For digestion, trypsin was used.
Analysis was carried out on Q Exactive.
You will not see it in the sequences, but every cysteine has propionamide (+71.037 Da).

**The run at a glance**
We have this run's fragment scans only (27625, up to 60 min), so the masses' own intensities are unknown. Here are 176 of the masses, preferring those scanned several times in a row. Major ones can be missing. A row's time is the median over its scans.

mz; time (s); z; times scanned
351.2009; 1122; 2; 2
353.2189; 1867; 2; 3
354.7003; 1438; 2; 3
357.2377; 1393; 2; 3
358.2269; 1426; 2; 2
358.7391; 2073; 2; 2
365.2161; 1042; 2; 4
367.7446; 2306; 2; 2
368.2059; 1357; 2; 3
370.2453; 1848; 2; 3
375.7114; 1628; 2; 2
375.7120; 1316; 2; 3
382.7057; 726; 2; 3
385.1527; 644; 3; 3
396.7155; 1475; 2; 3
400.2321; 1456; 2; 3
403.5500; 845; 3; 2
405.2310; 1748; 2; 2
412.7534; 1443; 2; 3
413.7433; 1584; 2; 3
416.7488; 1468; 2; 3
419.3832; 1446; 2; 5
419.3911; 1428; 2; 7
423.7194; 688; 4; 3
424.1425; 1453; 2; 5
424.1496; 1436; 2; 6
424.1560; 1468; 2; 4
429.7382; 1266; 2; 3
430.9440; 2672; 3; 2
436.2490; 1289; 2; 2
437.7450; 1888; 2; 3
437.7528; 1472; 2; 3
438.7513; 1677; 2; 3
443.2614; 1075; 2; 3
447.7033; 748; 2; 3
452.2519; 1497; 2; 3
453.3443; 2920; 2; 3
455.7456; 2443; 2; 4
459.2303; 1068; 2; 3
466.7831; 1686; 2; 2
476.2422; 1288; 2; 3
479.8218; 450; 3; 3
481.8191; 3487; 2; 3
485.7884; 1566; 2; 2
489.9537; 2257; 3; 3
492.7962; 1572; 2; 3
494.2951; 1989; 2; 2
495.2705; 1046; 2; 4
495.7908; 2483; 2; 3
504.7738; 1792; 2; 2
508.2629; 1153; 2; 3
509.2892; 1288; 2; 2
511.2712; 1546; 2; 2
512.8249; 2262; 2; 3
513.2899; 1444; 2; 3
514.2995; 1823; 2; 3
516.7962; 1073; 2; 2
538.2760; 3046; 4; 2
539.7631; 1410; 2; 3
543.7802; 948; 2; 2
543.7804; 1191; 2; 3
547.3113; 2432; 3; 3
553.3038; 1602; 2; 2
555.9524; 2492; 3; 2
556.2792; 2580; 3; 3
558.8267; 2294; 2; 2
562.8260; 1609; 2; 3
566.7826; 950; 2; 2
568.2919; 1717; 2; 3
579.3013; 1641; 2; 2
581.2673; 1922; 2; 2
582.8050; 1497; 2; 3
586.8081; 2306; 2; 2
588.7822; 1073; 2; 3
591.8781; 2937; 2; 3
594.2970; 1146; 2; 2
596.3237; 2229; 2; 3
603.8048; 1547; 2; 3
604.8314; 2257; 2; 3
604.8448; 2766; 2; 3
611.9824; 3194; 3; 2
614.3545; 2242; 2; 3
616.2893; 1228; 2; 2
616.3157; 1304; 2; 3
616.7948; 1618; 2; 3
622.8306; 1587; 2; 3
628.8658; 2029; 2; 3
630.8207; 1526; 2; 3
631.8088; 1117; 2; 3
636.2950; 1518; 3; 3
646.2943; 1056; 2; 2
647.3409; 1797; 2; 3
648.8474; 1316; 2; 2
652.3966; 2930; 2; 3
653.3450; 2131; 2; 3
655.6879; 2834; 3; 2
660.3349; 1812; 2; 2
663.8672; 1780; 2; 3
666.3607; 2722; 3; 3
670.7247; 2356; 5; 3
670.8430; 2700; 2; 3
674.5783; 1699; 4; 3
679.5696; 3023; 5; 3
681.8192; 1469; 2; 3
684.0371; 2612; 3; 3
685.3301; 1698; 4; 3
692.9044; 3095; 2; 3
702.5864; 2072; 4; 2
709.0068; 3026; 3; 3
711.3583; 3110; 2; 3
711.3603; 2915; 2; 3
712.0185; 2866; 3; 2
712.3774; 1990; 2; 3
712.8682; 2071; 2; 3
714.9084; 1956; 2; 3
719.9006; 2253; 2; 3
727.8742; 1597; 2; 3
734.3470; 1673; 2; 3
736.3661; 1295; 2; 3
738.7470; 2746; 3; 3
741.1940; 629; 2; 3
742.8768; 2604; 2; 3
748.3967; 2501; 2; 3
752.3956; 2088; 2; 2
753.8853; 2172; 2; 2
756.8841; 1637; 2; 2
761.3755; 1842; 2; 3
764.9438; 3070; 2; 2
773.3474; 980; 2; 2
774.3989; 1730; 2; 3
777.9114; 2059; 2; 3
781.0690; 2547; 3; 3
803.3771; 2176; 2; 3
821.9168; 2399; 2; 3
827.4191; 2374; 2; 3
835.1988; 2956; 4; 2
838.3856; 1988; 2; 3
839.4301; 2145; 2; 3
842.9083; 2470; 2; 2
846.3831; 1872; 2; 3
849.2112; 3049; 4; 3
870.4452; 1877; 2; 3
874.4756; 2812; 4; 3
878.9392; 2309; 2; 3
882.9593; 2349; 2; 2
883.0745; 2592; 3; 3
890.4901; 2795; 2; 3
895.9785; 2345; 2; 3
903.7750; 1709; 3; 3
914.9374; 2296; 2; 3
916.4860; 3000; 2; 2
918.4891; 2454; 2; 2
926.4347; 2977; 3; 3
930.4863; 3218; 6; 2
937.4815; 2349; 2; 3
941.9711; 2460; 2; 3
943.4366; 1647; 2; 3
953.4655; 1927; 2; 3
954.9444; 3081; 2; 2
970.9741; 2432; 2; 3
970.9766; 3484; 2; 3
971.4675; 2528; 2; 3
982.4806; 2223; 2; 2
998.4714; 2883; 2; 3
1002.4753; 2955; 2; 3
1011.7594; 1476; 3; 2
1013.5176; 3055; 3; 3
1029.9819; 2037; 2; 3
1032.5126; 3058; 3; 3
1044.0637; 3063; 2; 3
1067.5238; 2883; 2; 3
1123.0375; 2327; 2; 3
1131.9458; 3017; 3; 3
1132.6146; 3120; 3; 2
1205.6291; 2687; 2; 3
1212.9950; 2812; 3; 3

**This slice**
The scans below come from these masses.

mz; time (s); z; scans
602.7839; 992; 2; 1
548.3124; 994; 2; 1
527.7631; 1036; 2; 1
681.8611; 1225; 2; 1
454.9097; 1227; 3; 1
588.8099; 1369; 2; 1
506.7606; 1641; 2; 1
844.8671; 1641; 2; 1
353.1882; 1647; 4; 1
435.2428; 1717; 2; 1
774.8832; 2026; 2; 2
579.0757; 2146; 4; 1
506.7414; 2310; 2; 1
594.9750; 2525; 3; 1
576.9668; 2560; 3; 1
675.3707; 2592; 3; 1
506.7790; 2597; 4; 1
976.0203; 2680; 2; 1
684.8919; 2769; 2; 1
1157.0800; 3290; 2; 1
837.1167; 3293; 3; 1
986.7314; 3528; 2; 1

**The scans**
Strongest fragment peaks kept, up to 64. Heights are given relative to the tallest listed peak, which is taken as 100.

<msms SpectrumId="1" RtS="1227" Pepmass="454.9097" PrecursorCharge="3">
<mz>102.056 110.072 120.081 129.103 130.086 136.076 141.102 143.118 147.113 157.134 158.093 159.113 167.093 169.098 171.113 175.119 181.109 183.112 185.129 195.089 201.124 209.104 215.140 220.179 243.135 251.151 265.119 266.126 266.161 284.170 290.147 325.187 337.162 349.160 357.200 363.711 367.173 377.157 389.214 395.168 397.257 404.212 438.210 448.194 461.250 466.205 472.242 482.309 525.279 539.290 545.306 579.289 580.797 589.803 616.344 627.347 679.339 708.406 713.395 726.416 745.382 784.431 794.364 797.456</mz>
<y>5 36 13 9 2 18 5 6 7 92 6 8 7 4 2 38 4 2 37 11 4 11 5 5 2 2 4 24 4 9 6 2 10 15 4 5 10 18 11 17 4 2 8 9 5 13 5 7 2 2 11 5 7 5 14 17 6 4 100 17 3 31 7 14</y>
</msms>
Candidate peptides:
* ALEAGHAPAGVVDR [almost certain, 99%]
Peak assignments: 102.06 = Imm-E, 110.07 = Imm-H, 141.10 = AP-CO internal, 157.13 = a(2), 158.09 = y(1)-NH3, 167.09 = GH-CO internal, 169.10 = AP internal, 175.12 = y(1), 181.11 = HA-CO internal, 185.13 = b(2), 195.09 = GH internal, 209.10 = HA internal, 215.14 = LE-CO internal, 243.14 = LE internal, 266.13 = AGH internal, 290.15 = y(2), 325.19 = PAGV internal, 337.16 = AGHA internal, 357.20 = y(7)^2, 389.21 = y(3), 395.17 = EAGH internal, 461.25 = y(9)^2, 525.28 = y(11)^2, 545.31 = y(5), 579.29 = b(6), 580.80 = y(12)-H2O^2, 589.80 = y(12)^2, 616.34 = y(6), 713.40 = y(7), 784.43 = y(8)

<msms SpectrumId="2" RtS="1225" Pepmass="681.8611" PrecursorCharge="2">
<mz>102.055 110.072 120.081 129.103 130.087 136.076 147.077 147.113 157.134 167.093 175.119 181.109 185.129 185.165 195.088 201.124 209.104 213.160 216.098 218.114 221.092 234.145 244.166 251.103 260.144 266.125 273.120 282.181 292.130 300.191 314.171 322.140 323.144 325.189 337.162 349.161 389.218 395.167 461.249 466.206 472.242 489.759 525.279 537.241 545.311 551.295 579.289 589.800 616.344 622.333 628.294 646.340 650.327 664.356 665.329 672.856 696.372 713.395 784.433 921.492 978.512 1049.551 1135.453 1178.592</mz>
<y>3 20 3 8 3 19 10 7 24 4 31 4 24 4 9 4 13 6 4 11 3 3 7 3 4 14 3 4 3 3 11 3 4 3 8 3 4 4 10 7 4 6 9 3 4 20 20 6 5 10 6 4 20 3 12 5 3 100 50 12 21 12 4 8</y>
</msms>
Same neutral mass as scan 1, in a different charge state and at about the same time. Recurring here: scan 1's y(3), y(5), y(6), y(7), y(8), y(9)^2, y(11)^2 and y(12)^2.
Candidate peptides:
* ALEAGHAPAGVVDR [almost certain, 99%]
Peak assignments: 102.06 = Imm-E, 110.07 = Imm-H, 157.13 = a(2), 167.09 = GH-CO internal, 175.12 = y(1), 181.11 = HA-CO internal, 185.13 = b(2), 195.09 = GH internal, 209.10 = HA internal, 266.13 = AGH internal, 273.12 = y(2)-NH3, 314.17 = b(3), 325.19 = PAGV internal, 337.16 = AGHA internal, 389.22 = y(3), 395.17 = EAGH internal, 461.25 = y(9)^2, 489.76 = y(10)^2, 525.28 = y(11)^2, 545.31 = y(5), 551.30 = a(6), 579.29 = b(6), 589.80 = y(12)^2, 616.34 = y(6), 622.33 = a(7), 646.34 = y(13)^2, 650.33 = b(7), 672.86 = parent-H2O^2, 696.37 = y(7)-NH3, 713.40 = y(7), 784.43 = y(8), 921.49 = y(9), 978.51 = y(10), 1049.55 = y(11), 1178.59 = y(12)

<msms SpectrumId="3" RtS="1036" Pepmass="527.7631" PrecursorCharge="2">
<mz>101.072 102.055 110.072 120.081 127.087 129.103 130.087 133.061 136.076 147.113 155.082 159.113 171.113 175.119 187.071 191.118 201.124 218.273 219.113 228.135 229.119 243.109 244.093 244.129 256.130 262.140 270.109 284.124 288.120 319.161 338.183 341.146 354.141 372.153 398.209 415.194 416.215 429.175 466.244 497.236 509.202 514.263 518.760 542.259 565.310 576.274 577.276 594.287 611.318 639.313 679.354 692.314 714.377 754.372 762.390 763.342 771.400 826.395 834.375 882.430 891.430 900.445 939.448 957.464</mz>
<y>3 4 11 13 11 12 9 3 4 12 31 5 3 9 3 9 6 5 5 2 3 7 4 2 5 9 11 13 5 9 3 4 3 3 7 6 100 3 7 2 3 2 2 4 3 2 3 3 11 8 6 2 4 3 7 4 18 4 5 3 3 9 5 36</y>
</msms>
Candidate peptides:
* PGEGGQLPGDK [almost certain, 99%]
Peak assignments: 101.07 = Imm-Q, 102.06 = Imm-E, 127.09 = a(2), 129.10 = y(1)-H2O, 130.09 = y(1)-NH3, 147.11 = y(1), 155.08 = b(2), 187.07 = GE internal, 243.11 = GGQ internal, 244.09 = GEG internal, 244.13 = y(2)-H2O, 256.13 = a(3), 262.14 = y(2), 270.11 = PGD internal, 284.12 = b(3), 319.16 = y(3), 341.15 = b(4), 372.15 = EGGQ internal, 416.22 = y(4), 509.20 = b(6)-NH3, 518.76 = parent-H2O^2, 611.32 = a(7), 639.31 = b(7), 714.38 = y(7), 754.37 = y(8)-NH3, 771.40 = y(8), 882.43 = y(9)-H2O, 900.45 = y(9), 939.45 = y(10)-H2O, 957.46 = y(10)

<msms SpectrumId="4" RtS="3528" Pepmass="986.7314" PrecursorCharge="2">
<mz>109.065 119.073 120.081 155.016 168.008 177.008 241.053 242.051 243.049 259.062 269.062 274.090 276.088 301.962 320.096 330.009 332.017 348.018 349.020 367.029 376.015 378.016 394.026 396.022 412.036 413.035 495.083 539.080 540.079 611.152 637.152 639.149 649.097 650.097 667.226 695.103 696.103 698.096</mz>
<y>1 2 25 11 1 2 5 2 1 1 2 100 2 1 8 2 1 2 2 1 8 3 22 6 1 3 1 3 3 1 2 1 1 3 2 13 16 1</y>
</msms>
Candidate peptides: none found

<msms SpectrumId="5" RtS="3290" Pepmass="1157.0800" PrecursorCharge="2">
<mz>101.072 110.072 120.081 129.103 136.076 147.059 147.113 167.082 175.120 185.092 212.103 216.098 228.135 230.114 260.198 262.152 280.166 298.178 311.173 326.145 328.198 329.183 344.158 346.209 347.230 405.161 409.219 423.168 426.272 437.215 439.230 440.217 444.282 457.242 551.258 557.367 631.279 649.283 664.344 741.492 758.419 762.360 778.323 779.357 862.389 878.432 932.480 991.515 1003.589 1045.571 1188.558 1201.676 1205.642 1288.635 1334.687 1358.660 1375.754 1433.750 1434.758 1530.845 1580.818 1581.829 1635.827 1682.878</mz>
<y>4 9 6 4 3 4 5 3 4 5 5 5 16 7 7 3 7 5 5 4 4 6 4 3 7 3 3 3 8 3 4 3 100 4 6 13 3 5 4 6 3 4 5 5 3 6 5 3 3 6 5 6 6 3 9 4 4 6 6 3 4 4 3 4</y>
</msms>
Candidate peptides:
* INTQCTFVESDFDALIPSLK with an M+1 precursor [highly likely, 90%]
Peak assignments: 101.07 = Imm-Q, 120.08 = Imm-F, 129.10 = y(1)-H2O, 147.11 = y(1), 167.08 = PS-H2O internal, 185.09 = PS internal, 212.10 = TQ-H2O internal, 216.10 = NT internal, 228.14 = b(2), 230.11 = TQ internal, 260.20 = y(2), 280.17 = IPS-H2O internal, 298.18 = IPS internal, 311.17 = b(3)-H2O, 326.15 = NTQ-H2O internal, 329.18 = b(3), 344.16 = NTQ internal, 347.23 = y(3), 405.16 = CTF-H2O internal, 423.17 = CTF internal, 426.27 = y(4)-H2O, 439.23 = b(4)-H2O, 440.22 = b(4)-NH3, 444.28 = y(4), 457.24 = b(4), 557.37 = y(5), 741.49 = y(7), 1003.59 = y(9), 1205.64 = y(11), 1334.69 = y(12), 1433.75 = y(13), 1434.76 = y(13) 13C, 1580.82 = y(14), 1581.83 = y(14) 13C

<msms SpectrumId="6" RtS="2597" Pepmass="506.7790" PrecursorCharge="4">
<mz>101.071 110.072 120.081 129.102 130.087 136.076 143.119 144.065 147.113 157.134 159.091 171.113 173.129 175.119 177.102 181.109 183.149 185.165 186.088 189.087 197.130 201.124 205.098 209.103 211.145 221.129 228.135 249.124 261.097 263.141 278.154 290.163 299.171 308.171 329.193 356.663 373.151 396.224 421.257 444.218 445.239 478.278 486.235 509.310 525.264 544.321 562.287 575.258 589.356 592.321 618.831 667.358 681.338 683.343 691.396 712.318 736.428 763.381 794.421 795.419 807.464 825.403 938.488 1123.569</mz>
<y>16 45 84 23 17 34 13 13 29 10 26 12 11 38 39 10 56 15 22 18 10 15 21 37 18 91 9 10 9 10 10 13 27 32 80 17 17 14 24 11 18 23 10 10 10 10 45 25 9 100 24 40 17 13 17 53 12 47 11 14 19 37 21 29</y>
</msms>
Candidate peptides:
* HAVIGNVPLGQLLHMDGPR [almost certain, 99%]
Peak assignments: 101.07 = Imm-Q, 110.07 = Imm-H, 143.12 = AV-CO internal, 171.11 = AV internal, 175.12 = y(1), 181.11 = a(2), 183.15 = PL-CO internal, 186.09 = GQ internal, 197.13 = VP internal, 209.10 = b(2), 211.15 = PL internal, 290.16 = b(3)-H2O, 299.17 = LGQ internal, 308.17 = b(3), 329.19 = y(3), 356.66 = y(6)^2, 396.22 = PLGQ internal, 421.26 = b(4), 444.22 = y(4), 445.24 = y(12)^3, 478.28 = b(5), 509.31 = PLGQL internal, 525.26 = y(9)-NH3^2, 562.29 = y(10)^2, 575.26 = y(5), 592.32 = b(6), 618.83 = y(11)^2, 667.36 = y(12)^2, 691.40 = b(7), 712.32 = y(6), 825.40 = y(7), 938.49 = y(8), 1123.57 = y(10)

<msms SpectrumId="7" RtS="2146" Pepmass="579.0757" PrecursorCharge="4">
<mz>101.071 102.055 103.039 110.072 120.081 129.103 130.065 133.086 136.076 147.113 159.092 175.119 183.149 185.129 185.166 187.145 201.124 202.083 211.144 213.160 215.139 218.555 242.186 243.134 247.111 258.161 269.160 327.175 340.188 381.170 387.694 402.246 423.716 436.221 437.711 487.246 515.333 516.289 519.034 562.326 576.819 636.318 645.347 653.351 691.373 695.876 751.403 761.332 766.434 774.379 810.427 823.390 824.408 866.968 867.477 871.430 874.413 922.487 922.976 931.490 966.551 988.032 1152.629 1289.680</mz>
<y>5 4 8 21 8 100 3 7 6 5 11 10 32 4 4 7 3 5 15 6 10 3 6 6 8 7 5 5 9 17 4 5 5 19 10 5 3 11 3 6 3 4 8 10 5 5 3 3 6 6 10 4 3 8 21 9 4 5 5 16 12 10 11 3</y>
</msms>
Candidate peptides:
* LKPLELTQTHWVTLHNINR [almost certain, 99%]
Peak assignments: 101.07 = Imm-Q, 102.06 = Imm-E, 110.07 = Imm-H, 159.09 = Imm-W, 175.12 = y(1), 242.19 = b(2), 327.18 = y(5)^2, 340.19 = PLE internal, 402.25 = y(3), 516.29 = y(4), 576.82 = y(9)^2, 636.32 = y(5)-NH3, 645.35 = y(10)^2, 653.35 = y(5), 691.37 = y(17)^3, 695.88 = y(11)^2, 766.43 = y(6), 810.43 = y(13)^2, 866.97 = y(14)^2, 867.48 = y(7), 922.49 = y(15)-H2O^2, 922.98 = y(15)-NH3^2, 931.49 = y(15)^2, 966.55 = y(8), 988.03 = y(16)^2, 1152.63 = y(9), 1289.68 = y(10)

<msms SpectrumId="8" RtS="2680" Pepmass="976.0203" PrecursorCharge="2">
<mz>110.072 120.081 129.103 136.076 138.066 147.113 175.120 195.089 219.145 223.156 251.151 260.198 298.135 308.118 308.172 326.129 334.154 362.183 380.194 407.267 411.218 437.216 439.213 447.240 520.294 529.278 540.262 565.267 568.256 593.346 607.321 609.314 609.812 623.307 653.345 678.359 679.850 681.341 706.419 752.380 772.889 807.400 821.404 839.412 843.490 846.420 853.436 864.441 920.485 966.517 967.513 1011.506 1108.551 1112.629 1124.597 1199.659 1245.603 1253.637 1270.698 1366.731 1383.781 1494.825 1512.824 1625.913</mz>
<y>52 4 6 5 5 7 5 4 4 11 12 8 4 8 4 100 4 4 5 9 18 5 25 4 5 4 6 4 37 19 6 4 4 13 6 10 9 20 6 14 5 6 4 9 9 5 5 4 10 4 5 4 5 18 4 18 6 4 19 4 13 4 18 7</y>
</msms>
Candidate peptides:
* MGHIELASPTAHIWFLK [almost certain, 99%]
Peak assignments: 110.07 = Imm-H, 120.08 = Imm-F, 129.10 = y(1)-H2O, 147.11 = y(1), 195.09 = GH internal, 223.16 = HI-CO internal, 251.15 = HI internal, 260.20 = y(2), 298.14 = a(3), 308.12 = b(3)-H2O, 308.17 = GHI internal, 326.13 = b(3), 334.15 = WF internal, 362.18 = HIE-H2O internal, 380.19 = HIE internal, 407.27 = y(3), 411.22 = a(4), 437.22 = GHIE internal, 439.21 = b(4), 447.24 = IWF internal, 540.26 = a(5), 568.26 = b(5), 593.35 = y(4), 623.31 = b(12)^2, 653.35 = a(6), 679.85 = b(13)^2, 681.34 = b(6), 752.38 = b(7), 772.89 = b(14)^2, 821.40 = b(8)-H2O, 839.41 = b(8), 843.49 = y(6), 846.42 = b(15)^2, 967.51 = parent-NH3^2, 1108.55 = b(11), 1112.63 = y(9), 1199.66 = y(10), 1245.60 = b(12), 1270.70 = y(11), 1383.78 = y(12), 1494.83 = y(13)-H2O, 1512.82 = y(13), 1625.91 = y(14)

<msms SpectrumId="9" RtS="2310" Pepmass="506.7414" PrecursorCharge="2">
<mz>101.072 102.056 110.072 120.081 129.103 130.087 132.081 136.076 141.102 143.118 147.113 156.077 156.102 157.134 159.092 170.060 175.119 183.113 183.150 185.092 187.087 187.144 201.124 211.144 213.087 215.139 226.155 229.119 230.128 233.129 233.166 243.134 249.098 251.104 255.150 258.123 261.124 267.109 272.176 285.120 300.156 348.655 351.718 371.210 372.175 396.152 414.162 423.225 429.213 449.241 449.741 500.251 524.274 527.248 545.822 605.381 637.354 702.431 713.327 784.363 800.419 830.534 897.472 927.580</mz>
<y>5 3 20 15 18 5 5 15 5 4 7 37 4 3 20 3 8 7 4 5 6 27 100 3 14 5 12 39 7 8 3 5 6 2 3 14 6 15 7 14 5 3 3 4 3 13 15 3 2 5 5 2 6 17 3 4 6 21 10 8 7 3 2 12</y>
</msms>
Candidate peptides:
* DLAWIEEH [almost certain, 99%]
Peak assignments: 102.06 = Imm-E, 110.07 = Imm-H, 156.08 = y(1), 159.09 = Imm-W, 201.12 = a(2), 215.14 = IE-CO internal, 229.12 = b(2), 230.13 = AW-CO internal, 243.13 = IE internal, 258.12 = AW internal, 267.11 = y(2)-H2O, 285.12 = y(2), 300.16 = b(3), 371.21 = LAW internal, 372.18 = IEE internal, 396.15 = y(3)-H2O, 414.16 = y(3), 429.21 = WIE internal, 500.25 = AWIE internal, 527.25 = y(4), 713.33 = y(5), 784.36 = y(6)

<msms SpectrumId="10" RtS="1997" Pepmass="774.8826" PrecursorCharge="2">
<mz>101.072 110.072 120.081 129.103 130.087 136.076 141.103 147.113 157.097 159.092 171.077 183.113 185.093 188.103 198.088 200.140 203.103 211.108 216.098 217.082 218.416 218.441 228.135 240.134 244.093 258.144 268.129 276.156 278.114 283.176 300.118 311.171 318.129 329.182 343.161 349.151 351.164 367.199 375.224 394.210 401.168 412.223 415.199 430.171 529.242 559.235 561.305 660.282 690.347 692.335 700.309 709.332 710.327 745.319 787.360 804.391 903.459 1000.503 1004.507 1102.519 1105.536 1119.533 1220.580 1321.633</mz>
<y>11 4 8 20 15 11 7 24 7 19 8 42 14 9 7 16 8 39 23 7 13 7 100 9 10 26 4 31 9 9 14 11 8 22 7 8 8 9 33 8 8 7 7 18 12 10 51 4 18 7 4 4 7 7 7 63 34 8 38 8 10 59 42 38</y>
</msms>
Candidate peptides:
* LNTTDTVNEWVEK [almost certain, 99%]
Peak assignments: 129.10 = y(1)-H2O, 130.09 = y(1)-NH3, 147.11 = y(1), 159.09 = Imm-W, 185.09 = TT-H2O internal, 188.10 = NT-CO internal, 198.09 = NT-H2O internal, 200.14 = a(2), 203.10 = TT internal, 211.11 = b(2)-NH3, 216.10 = NT internal, 217.08 = TD internal, 228.14 = b(2), 244.09 = NE internal, 258.14 = y(2)-H2O, 276.16 = y(2), 300.12 = TTD-H2O internal, 311.17 = b(3)-H2O, 318.13 = TTD internal, 329.18 = b(3), 343.16 = VNE internal, 375.22 = y(3), 412.22 = b(4)-H2O, 415.20 = EWV internal, 430.17 = NEW internal, 529.24 = VNEW internal, 561.31 = y(4), 690.35 = y(5), 709.33 = y(12)-H2O^2, 787.36 = y(6)-NH3, 804.39 = y(6), 903.46 = y(7), 1004.51 = y(8), 1119.53 = y(9), 1220.58 = y(10), 1321.63 = y(11)

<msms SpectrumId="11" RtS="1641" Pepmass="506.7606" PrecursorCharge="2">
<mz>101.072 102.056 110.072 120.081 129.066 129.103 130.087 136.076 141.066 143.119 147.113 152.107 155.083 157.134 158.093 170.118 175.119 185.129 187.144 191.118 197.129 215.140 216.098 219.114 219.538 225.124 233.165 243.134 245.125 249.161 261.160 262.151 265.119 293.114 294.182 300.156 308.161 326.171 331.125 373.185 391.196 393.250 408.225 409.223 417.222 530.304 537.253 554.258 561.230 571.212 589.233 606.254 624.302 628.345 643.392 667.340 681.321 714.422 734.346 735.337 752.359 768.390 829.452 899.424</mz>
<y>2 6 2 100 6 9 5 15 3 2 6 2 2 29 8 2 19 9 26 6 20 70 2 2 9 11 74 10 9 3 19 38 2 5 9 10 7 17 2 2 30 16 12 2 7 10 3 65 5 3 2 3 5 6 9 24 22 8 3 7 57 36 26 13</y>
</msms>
Candidate peptides:
* LFAGSENFK [almost certain, 99%]
Peak assignments: 102.06 = Imm-E, 120.08 = Imm-F, 129.10 = y(1)-H2O, 130.09 = y(1)-NH3, 147.11 = y(1), 216.10 = AGS internal, 233.17 = a(2), 261.16 = b(2), 294.18 = y(2), 331.13 = SEN internal, 391.20 = y(3)-NH3, 408.23 = y(3), 624.30 = y(5), 681.32 = y(6), 734.35 = y(7)-H2O, 735.34 = y(7)-NH3, 752.36 = y(7), 899.42 = y(8)

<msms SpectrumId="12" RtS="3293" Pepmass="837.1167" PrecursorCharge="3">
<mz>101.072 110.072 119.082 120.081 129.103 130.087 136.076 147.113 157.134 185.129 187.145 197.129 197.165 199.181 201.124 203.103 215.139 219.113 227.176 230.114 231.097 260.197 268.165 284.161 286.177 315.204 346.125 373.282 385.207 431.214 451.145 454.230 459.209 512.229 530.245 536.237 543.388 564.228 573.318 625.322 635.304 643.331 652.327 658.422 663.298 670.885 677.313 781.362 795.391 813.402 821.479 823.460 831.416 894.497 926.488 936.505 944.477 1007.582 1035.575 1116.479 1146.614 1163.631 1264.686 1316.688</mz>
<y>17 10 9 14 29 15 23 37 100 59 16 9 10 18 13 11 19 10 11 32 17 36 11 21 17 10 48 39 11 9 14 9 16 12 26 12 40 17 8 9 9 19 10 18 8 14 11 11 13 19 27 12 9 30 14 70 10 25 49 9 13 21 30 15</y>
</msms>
Candidate peptides:
* AITEDISTLSTLTQVDYDGIILK [almost certain, 99%]
Peak assignments: 101.07 = Imm-Q, 129.10 = y(1)-H2O, 130.09 = y(1)-NH3, 136.08 = Imm-Y, 147.11 = y(1), 157.13 = a(2), 185.13 = b(2), 187.15 = y(3)^2, 197.13 = IT-H2O internal, 199.18 = II-CO internal, 201.12 = IS internal, 203.10 = TE-CO internal, 215.14 = IT internal, 227.18 = II internal, 230.11 = TQ internal, 231.10 = TE internal, 260.20 = y(2), 268.17 = b(3)-H2O, 286.18 = b(3), 346.13 = TED internal, 373.28 = y(3), 451.15 = DYDG internal, 459.21 = ITED internal, 530.25 = b(5), 543.39 = y(5), 573.32 = y(10)-H2O^2, 625.32 = b(6)-H2O, 643.33 = b(6), 813.40 = b(8)-H2O, 821.48 = y(7), 831.42 = b(8), 926.49 = b(9)-H2O, 936.51 = y(8), 1035.58 = y(9), 1146.61 = y(10)-NH3, 1163.63 = y(10), 1264.69 = y(11)

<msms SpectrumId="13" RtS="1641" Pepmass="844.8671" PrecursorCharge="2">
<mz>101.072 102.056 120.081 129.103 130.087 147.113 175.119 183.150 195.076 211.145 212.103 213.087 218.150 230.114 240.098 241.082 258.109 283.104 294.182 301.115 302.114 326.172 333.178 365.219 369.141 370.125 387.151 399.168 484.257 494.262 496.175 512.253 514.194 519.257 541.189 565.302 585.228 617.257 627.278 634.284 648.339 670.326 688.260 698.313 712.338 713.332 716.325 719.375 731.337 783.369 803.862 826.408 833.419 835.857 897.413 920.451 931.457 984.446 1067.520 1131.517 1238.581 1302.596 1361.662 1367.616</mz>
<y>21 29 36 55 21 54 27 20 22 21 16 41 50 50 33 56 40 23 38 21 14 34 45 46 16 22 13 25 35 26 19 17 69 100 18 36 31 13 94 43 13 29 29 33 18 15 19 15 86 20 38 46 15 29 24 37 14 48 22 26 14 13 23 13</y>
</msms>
Candidate peptides:
* QEEGNFSNAM(+15.99)AEAFK [almost certain, 99%]
Peak assignments: 101.07 = a(1), 102.06 = Imm-E, 120.08 = Imm-F, 129.10 = y(1)-H2O, 130.09 = y(1)-NH3, 147.11 = y(1), 230.11 = a(2), 240.10 = b(2)-H2O, 241.08 = b(2)-NH3, 258.11 = b(2), 283.10 = EGN-H2O internal, 294.18 = y(2), 301.12 = EGN internal, 365.22 = y(3), 369.14 = b(3)-H2O, 370.13 = b(3)-NH3, 387.15 = b(3), 494.26 = y(4), 541.19 = b(5)-NH3, 565.30 = y(5), 648.34 = y(6)-CH4SO, 688.26 = b(6)-NH3, 712.34 = y(6), 716.33 = y(13)^2, 719.38 = y(7)-CH4SO, 783.37 = y(7), 833.42 = y(8)-CH4SO, 835.86 = parent-H2O^2, 897.41 = y(8), 920.45 = y(9)-CH4SO, 984.45 = y(9), 1067.52 = y(10)-CH4SO, 1131.52 = y(10), 1238.58 = y(12)-CH4SO, 1302.60 = y(12)

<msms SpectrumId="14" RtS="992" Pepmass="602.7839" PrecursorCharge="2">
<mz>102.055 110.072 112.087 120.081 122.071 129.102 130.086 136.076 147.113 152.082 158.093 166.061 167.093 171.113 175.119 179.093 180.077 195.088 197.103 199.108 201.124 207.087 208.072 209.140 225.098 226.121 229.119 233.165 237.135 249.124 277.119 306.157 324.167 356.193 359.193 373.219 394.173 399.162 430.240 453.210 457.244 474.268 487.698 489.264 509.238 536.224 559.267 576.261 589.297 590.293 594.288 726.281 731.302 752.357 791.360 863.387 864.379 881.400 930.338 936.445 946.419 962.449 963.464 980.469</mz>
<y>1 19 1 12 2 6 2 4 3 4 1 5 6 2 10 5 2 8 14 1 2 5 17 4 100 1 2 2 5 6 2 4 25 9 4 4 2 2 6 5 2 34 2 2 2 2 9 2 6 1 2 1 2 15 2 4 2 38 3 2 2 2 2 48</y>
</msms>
Candidate peptides: unassigned

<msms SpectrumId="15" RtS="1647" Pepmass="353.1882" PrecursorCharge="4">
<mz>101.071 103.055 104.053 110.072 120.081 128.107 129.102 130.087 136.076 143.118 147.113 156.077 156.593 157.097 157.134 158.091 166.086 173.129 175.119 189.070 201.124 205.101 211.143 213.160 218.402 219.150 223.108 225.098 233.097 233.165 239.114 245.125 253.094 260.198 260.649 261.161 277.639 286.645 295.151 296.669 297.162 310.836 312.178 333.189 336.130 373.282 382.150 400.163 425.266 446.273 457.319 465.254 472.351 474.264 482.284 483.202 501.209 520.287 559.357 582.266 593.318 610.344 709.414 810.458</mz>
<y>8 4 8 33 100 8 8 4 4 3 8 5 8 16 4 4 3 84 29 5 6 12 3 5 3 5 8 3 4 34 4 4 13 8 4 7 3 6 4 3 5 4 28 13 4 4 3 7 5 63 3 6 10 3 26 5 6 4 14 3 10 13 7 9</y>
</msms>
Candidate peptides:
* SLFDHTVQGIHR [almost certain, 99%]
Peak assignments: 101.07 = Imm-Q, 110.07 = Imm-H, 120.08 = Imm-F, 156.59 = y(2)^2, 158.09 = y(1)-NH3, 173.13 = a(2), 175.12 = y(1), 201.12 = b(2), 225.10 = DH-CO internal, 233.17 = LF-CO internal, 239.11 = HT internal, 253.09 = DH internal, 261.16 = LF internal, 295.15 = y(2)-NH3, 297.16 = y(5)-NH3^2, 312.18 = y(2), 400.16 = FDH internal, 425.27 = y(3), 465.25 = y(4)-NH3, 474.26 = y(8)^2, 482.28 = y(4), 501.21 = FDHT internal, 582.27 = b(5)-H2O, 593.32 = y(5)-NH3, 610.34 = y(5), 709.41 = y(6), 810.46 = y(7)

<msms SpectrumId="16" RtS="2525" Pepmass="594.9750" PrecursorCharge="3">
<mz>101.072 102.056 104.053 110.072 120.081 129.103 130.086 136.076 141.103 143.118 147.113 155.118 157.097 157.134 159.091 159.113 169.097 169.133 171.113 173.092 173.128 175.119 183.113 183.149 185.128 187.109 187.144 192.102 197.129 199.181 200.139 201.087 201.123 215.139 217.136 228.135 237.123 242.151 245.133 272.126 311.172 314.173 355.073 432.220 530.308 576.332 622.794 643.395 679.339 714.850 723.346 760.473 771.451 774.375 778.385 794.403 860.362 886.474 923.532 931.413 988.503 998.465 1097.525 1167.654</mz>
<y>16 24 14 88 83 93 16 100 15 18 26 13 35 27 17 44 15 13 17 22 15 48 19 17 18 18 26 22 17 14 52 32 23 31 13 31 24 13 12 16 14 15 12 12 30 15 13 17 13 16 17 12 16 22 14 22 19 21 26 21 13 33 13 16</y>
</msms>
Candidate peptides:
* NLTLLMVSHNLDDAAR [highly likely, 90%]
Peak assignments: 104.05 = Imm-M, 110.07 = Imm-H, 175.12 = y(1), 200.14 = a(2), 228.14 = b(2), 311.17 = b(3)-H2O, 432.22 = y(4), 774.38 = y(7), 998.47 = y(9), 1097.53 = y(10)

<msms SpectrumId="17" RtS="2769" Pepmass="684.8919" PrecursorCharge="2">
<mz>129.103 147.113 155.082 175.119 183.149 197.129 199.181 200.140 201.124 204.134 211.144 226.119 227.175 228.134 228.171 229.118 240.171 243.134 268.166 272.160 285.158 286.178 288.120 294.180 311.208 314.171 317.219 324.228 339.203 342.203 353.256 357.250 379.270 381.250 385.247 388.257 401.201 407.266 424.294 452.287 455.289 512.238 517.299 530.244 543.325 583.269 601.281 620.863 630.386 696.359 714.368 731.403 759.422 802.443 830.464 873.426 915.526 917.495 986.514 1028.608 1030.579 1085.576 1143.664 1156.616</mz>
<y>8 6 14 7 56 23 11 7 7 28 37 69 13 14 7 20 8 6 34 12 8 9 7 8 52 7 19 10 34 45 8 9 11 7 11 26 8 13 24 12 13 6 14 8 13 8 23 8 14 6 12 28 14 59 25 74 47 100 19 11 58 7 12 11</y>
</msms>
Candidate peptides:
* AGPLLSAELEALGK [almost certain, 99%]
Peak assignments: 129.10 = y(1)-H2O, 147.11 = y(1), 204.13 = y(2), 226.12 = b(3), 268.17 = GPL internal, 272.16 = LSA internal, 288.12 = SAE internal, 311.21 = a(4), 314.17 = AEL internal, 317.22 = y(3), 324.23 = PLL internal, 339.20 = b(4), 381.25 = GPLL internal, 385.25 = LLSA internal, 388.26 = y(4), 401.20 = LSAE internal, 424.29 = a(5), 452.29 = b(5), 517.30 = y(5), 620.86 = y(12)^2, 630.39 = y(6), 759.42 = y(7), 830.46 = y(8), 917.50 = y(9), 1030.58 = y(10), 1143.66 = y(11)

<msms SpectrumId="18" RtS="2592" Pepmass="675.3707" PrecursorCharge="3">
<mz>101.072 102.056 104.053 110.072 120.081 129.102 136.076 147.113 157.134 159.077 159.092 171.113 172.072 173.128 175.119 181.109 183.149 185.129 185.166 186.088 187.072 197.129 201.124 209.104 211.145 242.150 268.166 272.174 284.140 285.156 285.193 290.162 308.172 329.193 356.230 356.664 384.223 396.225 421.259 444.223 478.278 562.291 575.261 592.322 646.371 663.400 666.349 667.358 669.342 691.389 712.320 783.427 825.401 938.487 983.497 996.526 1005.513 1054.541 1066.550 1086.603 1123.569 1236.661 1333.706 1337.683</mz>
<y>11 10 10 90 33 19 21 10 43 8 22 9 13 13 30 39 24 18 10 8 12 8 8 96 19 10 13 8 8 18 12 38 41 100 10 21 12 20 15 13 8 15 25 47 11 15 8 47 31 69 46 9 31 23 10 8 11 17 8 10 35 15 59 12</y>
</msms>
The same neutral mass as scan 6, at another charge and at about the same time. Recurring here: scan 6's y(5), y(6), y(6)^2, y(7), y(8), y(10), y(10)^2 and y(12)^2.
Candidate peptides:
* HAVIGNVPLGQLLHMDGPR [almost certain, 99%]
Peak assignments: 101.07 = Imm-Q, 104.05 = Imm-M, 110.07 = Imm-H, 171.11 = AV internal, 172.07 = GN internal, 175.12 = y(1), 181.11 = a(2), 183.15 = PL-CO internal, 186.09 = GQ internal, 197.13 = VP internal, 209.10 = b(2), 211.15 = PL internal, 242.15 = QL internal, 268.17 = PLG internal, 272.17 = y(2), 285.16 = IGN internal, 290.16 = b(3)-H2O, 308.17 = b(3), 329.19 = y(3), 356.66 = y(6)^2, 384.22 = VIGN internal, 396.23 = PLGQ internal, 421.26 = b(4), 444.22 = y(4), 478.28 = b(5), 562.29 = y(10)^2, 575.26 = y(5), 592.32 = b(6), 667.36 = y(12)^2, 691.39 = b(7), 712.32 = y(6), 825.40 = y(7), 938.49 = y(8), 1066.55 = y(9), 1086.60 = b(11), 1123.57 = y(10), 1236.66 = y(11), 1333.71 = y(12)

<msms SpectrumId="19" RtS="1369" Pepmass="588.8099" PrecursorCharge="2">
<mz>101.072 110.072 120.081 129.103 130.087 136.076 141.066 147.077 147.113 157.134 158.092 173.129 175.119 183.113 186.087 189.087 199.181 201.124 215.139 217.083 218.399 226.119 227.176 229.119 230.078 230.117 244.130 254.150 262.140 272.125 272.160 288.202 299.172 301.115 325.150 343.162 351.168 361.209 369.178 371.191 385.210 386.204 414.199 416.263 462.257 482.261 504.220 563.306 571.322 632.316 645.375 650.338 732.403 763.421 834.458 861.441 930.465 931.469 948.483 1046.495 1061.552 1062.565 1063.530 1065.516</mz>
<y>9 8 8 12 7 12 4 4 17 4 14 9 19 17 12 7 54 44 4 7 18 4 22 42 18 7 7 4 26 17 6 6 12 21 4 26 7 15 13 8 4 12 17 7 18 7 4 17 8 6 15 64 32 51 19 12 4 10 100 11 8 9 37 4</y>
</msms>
Candidate peptides:
* IDNALSTTVDK [almost certain, 99%]
Peak assignments: 129.10 = y(1)-H2O, 130.09 = y(1)-NH3, 147.11 = y(1), 158.09 = NA-CO internal, 186.09 = NA internal, 189.09 = ST internal, 201.12 = a(2), 229.12 = b(2), 230.08 = DN internal, 244.13 = y(2)-H2O, 254.15 = ALS-H2O internal, 262.14 = y(2), 272.16 = ALS internal, 299.17 = NAL internal, 301.12 = DNA internal, 325.15 = b(3)-H2O, 343.16 = b(3), 361.21 = y(3), 386.20 = a(4), 414.20 = b(4), 462.26 = y(4), 563.31 = y(5), 650.34 = y(6), 763.42 = y(7), 834.46 = y(8), 931.47 = y(9)-NH3, 1046.50 = y(10)-NH3, 1063.53 = y(10)

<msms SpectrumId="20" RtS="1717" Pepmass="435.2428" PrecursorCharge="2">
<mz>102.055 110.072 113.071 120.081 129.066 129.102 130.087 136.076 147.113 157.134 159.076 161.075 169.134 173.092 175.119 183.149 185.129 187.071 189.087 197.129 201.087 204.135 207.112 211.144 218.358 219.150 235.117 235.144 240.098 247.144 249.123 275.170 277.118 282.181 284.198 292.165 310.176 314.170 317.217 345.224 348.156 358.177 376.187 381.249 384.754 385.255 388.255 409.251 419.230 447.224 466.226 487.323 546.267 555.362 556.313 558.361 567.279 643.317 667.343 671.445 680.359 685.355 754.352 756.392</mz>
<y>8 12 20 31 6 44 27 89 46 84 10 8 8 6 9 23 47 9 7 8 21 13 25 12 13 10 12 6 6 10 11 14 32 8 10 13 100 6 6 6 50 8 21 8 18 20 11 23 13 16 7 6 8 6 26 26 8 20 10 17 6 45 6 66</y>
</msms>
Candidate peptides:
* LAEFVYK [almost certain, 99%]
Peak assignments: 102.06 = Imm-E, 120.08 = Imm-F, 129.10 = y(1)-H2O, 130.09 = y(1)-NH3, 136.08 = Imm-Y, 147.11 = y(1), 157.13 = a(2), 173.09 = AE-CO internal, 185.13 = b(2), 201.09 = AE internal, 219.15 = FV-CO internal, 247.14 = FV internal, 249.12 = EF-CO internal, 277.12 = EF internal, 292.17 = y(2)-H2O, 310.18 = y(2), 314.17 = b(3), 348.16 = AEF internal, 358.18 = EFV-H2O internal, 376.19 = EFV internal, 447.22 = AEFV internal, 556.31 = y(4), 667.34 = y(5)-H2O, 685.36 = y(5), 756.39 = y(6)
Apparently also in the isolation window: VPLAVIAGK (2+, m/z 434.29): 197.13 = b(2), 204.14 = y(2), 275.17 = y(3), 381.25 = b(4), 388.26 = y(4), 487.32 = y(5), 558.36 = y(6), 671.45 = y(7)

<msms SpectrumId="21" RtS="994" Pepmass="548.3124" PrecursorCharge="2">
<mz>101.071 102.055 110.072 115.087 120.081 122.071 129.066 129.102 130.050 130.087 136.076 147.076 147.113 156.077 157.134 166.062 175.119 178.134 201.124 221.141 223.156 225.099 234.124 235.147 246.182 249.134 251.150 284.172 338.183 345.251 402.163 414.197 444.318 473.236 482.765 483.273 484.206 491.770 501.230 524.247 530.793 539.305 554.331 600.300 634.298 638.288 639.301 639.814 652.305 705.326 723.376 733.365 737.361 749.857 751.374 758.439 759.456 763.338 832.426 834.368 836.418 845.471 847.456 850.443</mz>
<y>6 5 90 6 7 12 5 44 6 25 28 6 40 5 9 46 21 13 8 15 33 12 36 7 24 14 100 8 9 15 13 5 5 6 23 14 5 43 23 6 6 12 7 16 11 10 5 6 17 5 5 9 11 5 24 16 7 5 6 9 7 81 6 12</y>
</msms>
Candidate peptides:
* LHSGEQVVVK [almost certain, 99%]
Peak assignments: 101.07 = Imm-Q, 102.06 = Imm-E, 110.07 = Imm-H, 129.10 = y(1)-H2O, 130.09 = y(1)-NH3, 147.11 = y(1), 223.16 = a(2), 225.10 = HS internal, 246.18 = y(2), 251.15 = b(2), 338.18 = b(3), 345.25 = y(3), 402.16 = SGEQ internal, 414.20 = GEQV internal, 444.32 = y(4), 482.77 = y(9)-H2O^2, 491.77 = y(9)^2, 524.25 = b(5), 539.31 = parent-H2O^2, 634.30 = b(6)-H2O, 652.31 = b(6), 723.38 = a(7), 733.37 = b(7)-H2O, 751.37 = b(7), 758.44 = y(7), 832.43 = b(8)-H2O, 845.47 = y(8), 850.44 = b(8)

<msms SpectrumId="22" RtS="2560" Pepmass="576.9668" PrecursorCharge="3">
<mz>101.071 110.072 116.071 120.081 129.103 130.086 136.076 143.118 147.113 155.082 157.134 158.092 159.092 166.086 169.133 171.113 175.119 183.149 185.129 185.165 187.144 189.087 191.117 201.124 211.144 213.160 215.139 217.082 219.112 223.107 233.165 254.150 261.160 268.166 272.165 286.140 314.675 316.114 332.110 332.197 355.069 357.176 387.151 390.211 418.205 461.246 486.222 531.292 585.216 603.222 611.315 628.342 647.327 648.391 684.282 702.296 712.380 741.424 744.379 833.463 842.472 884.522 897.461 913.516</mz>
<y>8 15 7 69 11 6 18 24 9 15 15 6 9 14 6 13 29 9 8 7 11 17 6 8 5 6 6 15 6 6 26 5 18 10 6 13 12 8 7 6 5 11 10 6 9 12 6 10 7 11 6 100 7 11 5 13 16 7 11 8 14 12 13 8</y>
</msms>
Candidate peptides:
* SEDAEAVLATIPLQDR with an M+1 precursor [almost certain, 99%]
Peak assignments: 101.07 = Imm-Q, 158.09 = y(1)-NH3, 175.12 = y(1), 189.09 = a(2), 217.08 = b(2), 314.68 = y(5)^2, 316.11 = EDA internal, 332.11 = b(3), 357.18 = LQD internal, 387.15 = DAEA internal, 418.21 = y(3), 531.29 = y(4), 585.22 = b(6)-H2O, 603.22 = b(6), 611.32 = y(5)-NH3, 628.34 = y(5), 684.28 = b(7)-H2O, 702.30 = b(7), 741.42 = y(6), 842.47 = y(7), 913.52 = y(8)

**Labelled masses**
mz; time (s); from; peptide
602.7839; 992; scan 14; no label
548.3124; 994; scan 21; LHSGEQVVVK
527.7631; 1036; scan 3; PGEGGQLPGDK
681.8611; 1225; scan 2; ALEAGHAPAGVVDR
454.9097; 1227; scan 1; ALEAGHAPAGVVDR
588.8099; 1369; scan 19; IDNALSTTVDK
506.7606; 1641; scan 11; LFAGSENFK
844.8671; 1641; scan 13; QEEGNFSNAM(+15.99)AEAFK
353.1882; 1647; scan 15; SLFDHTVQGIHR
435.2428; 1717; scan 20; LAEFVYK
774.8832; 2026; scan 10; LNTTDTVNEWVEK
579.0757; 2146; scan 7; LKPLELTQTHWVTLHNINR
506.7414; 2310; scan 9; DLAWIEEH
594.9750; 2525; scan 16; NLTLLMVSHNLDDAAR
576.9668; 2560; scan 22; SEDAEAVLATIPLQDR with an M+1 precursor
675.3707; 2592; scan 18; HAVIGNVPLGQLLHMDGPR
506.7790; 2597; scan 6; HAVIGNVPLGQLLHMDGPR
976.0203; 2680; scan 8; MGHIELASPTAHIWFLK
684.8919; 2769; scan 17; AGPLLSAELEALGK
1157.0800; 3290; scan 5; INTQCTFVESDFDALIPSLK with an M+1 precursor
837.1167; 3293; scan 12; AITEDISTLSTLTQVDYDGIILK
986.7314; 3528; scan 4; no label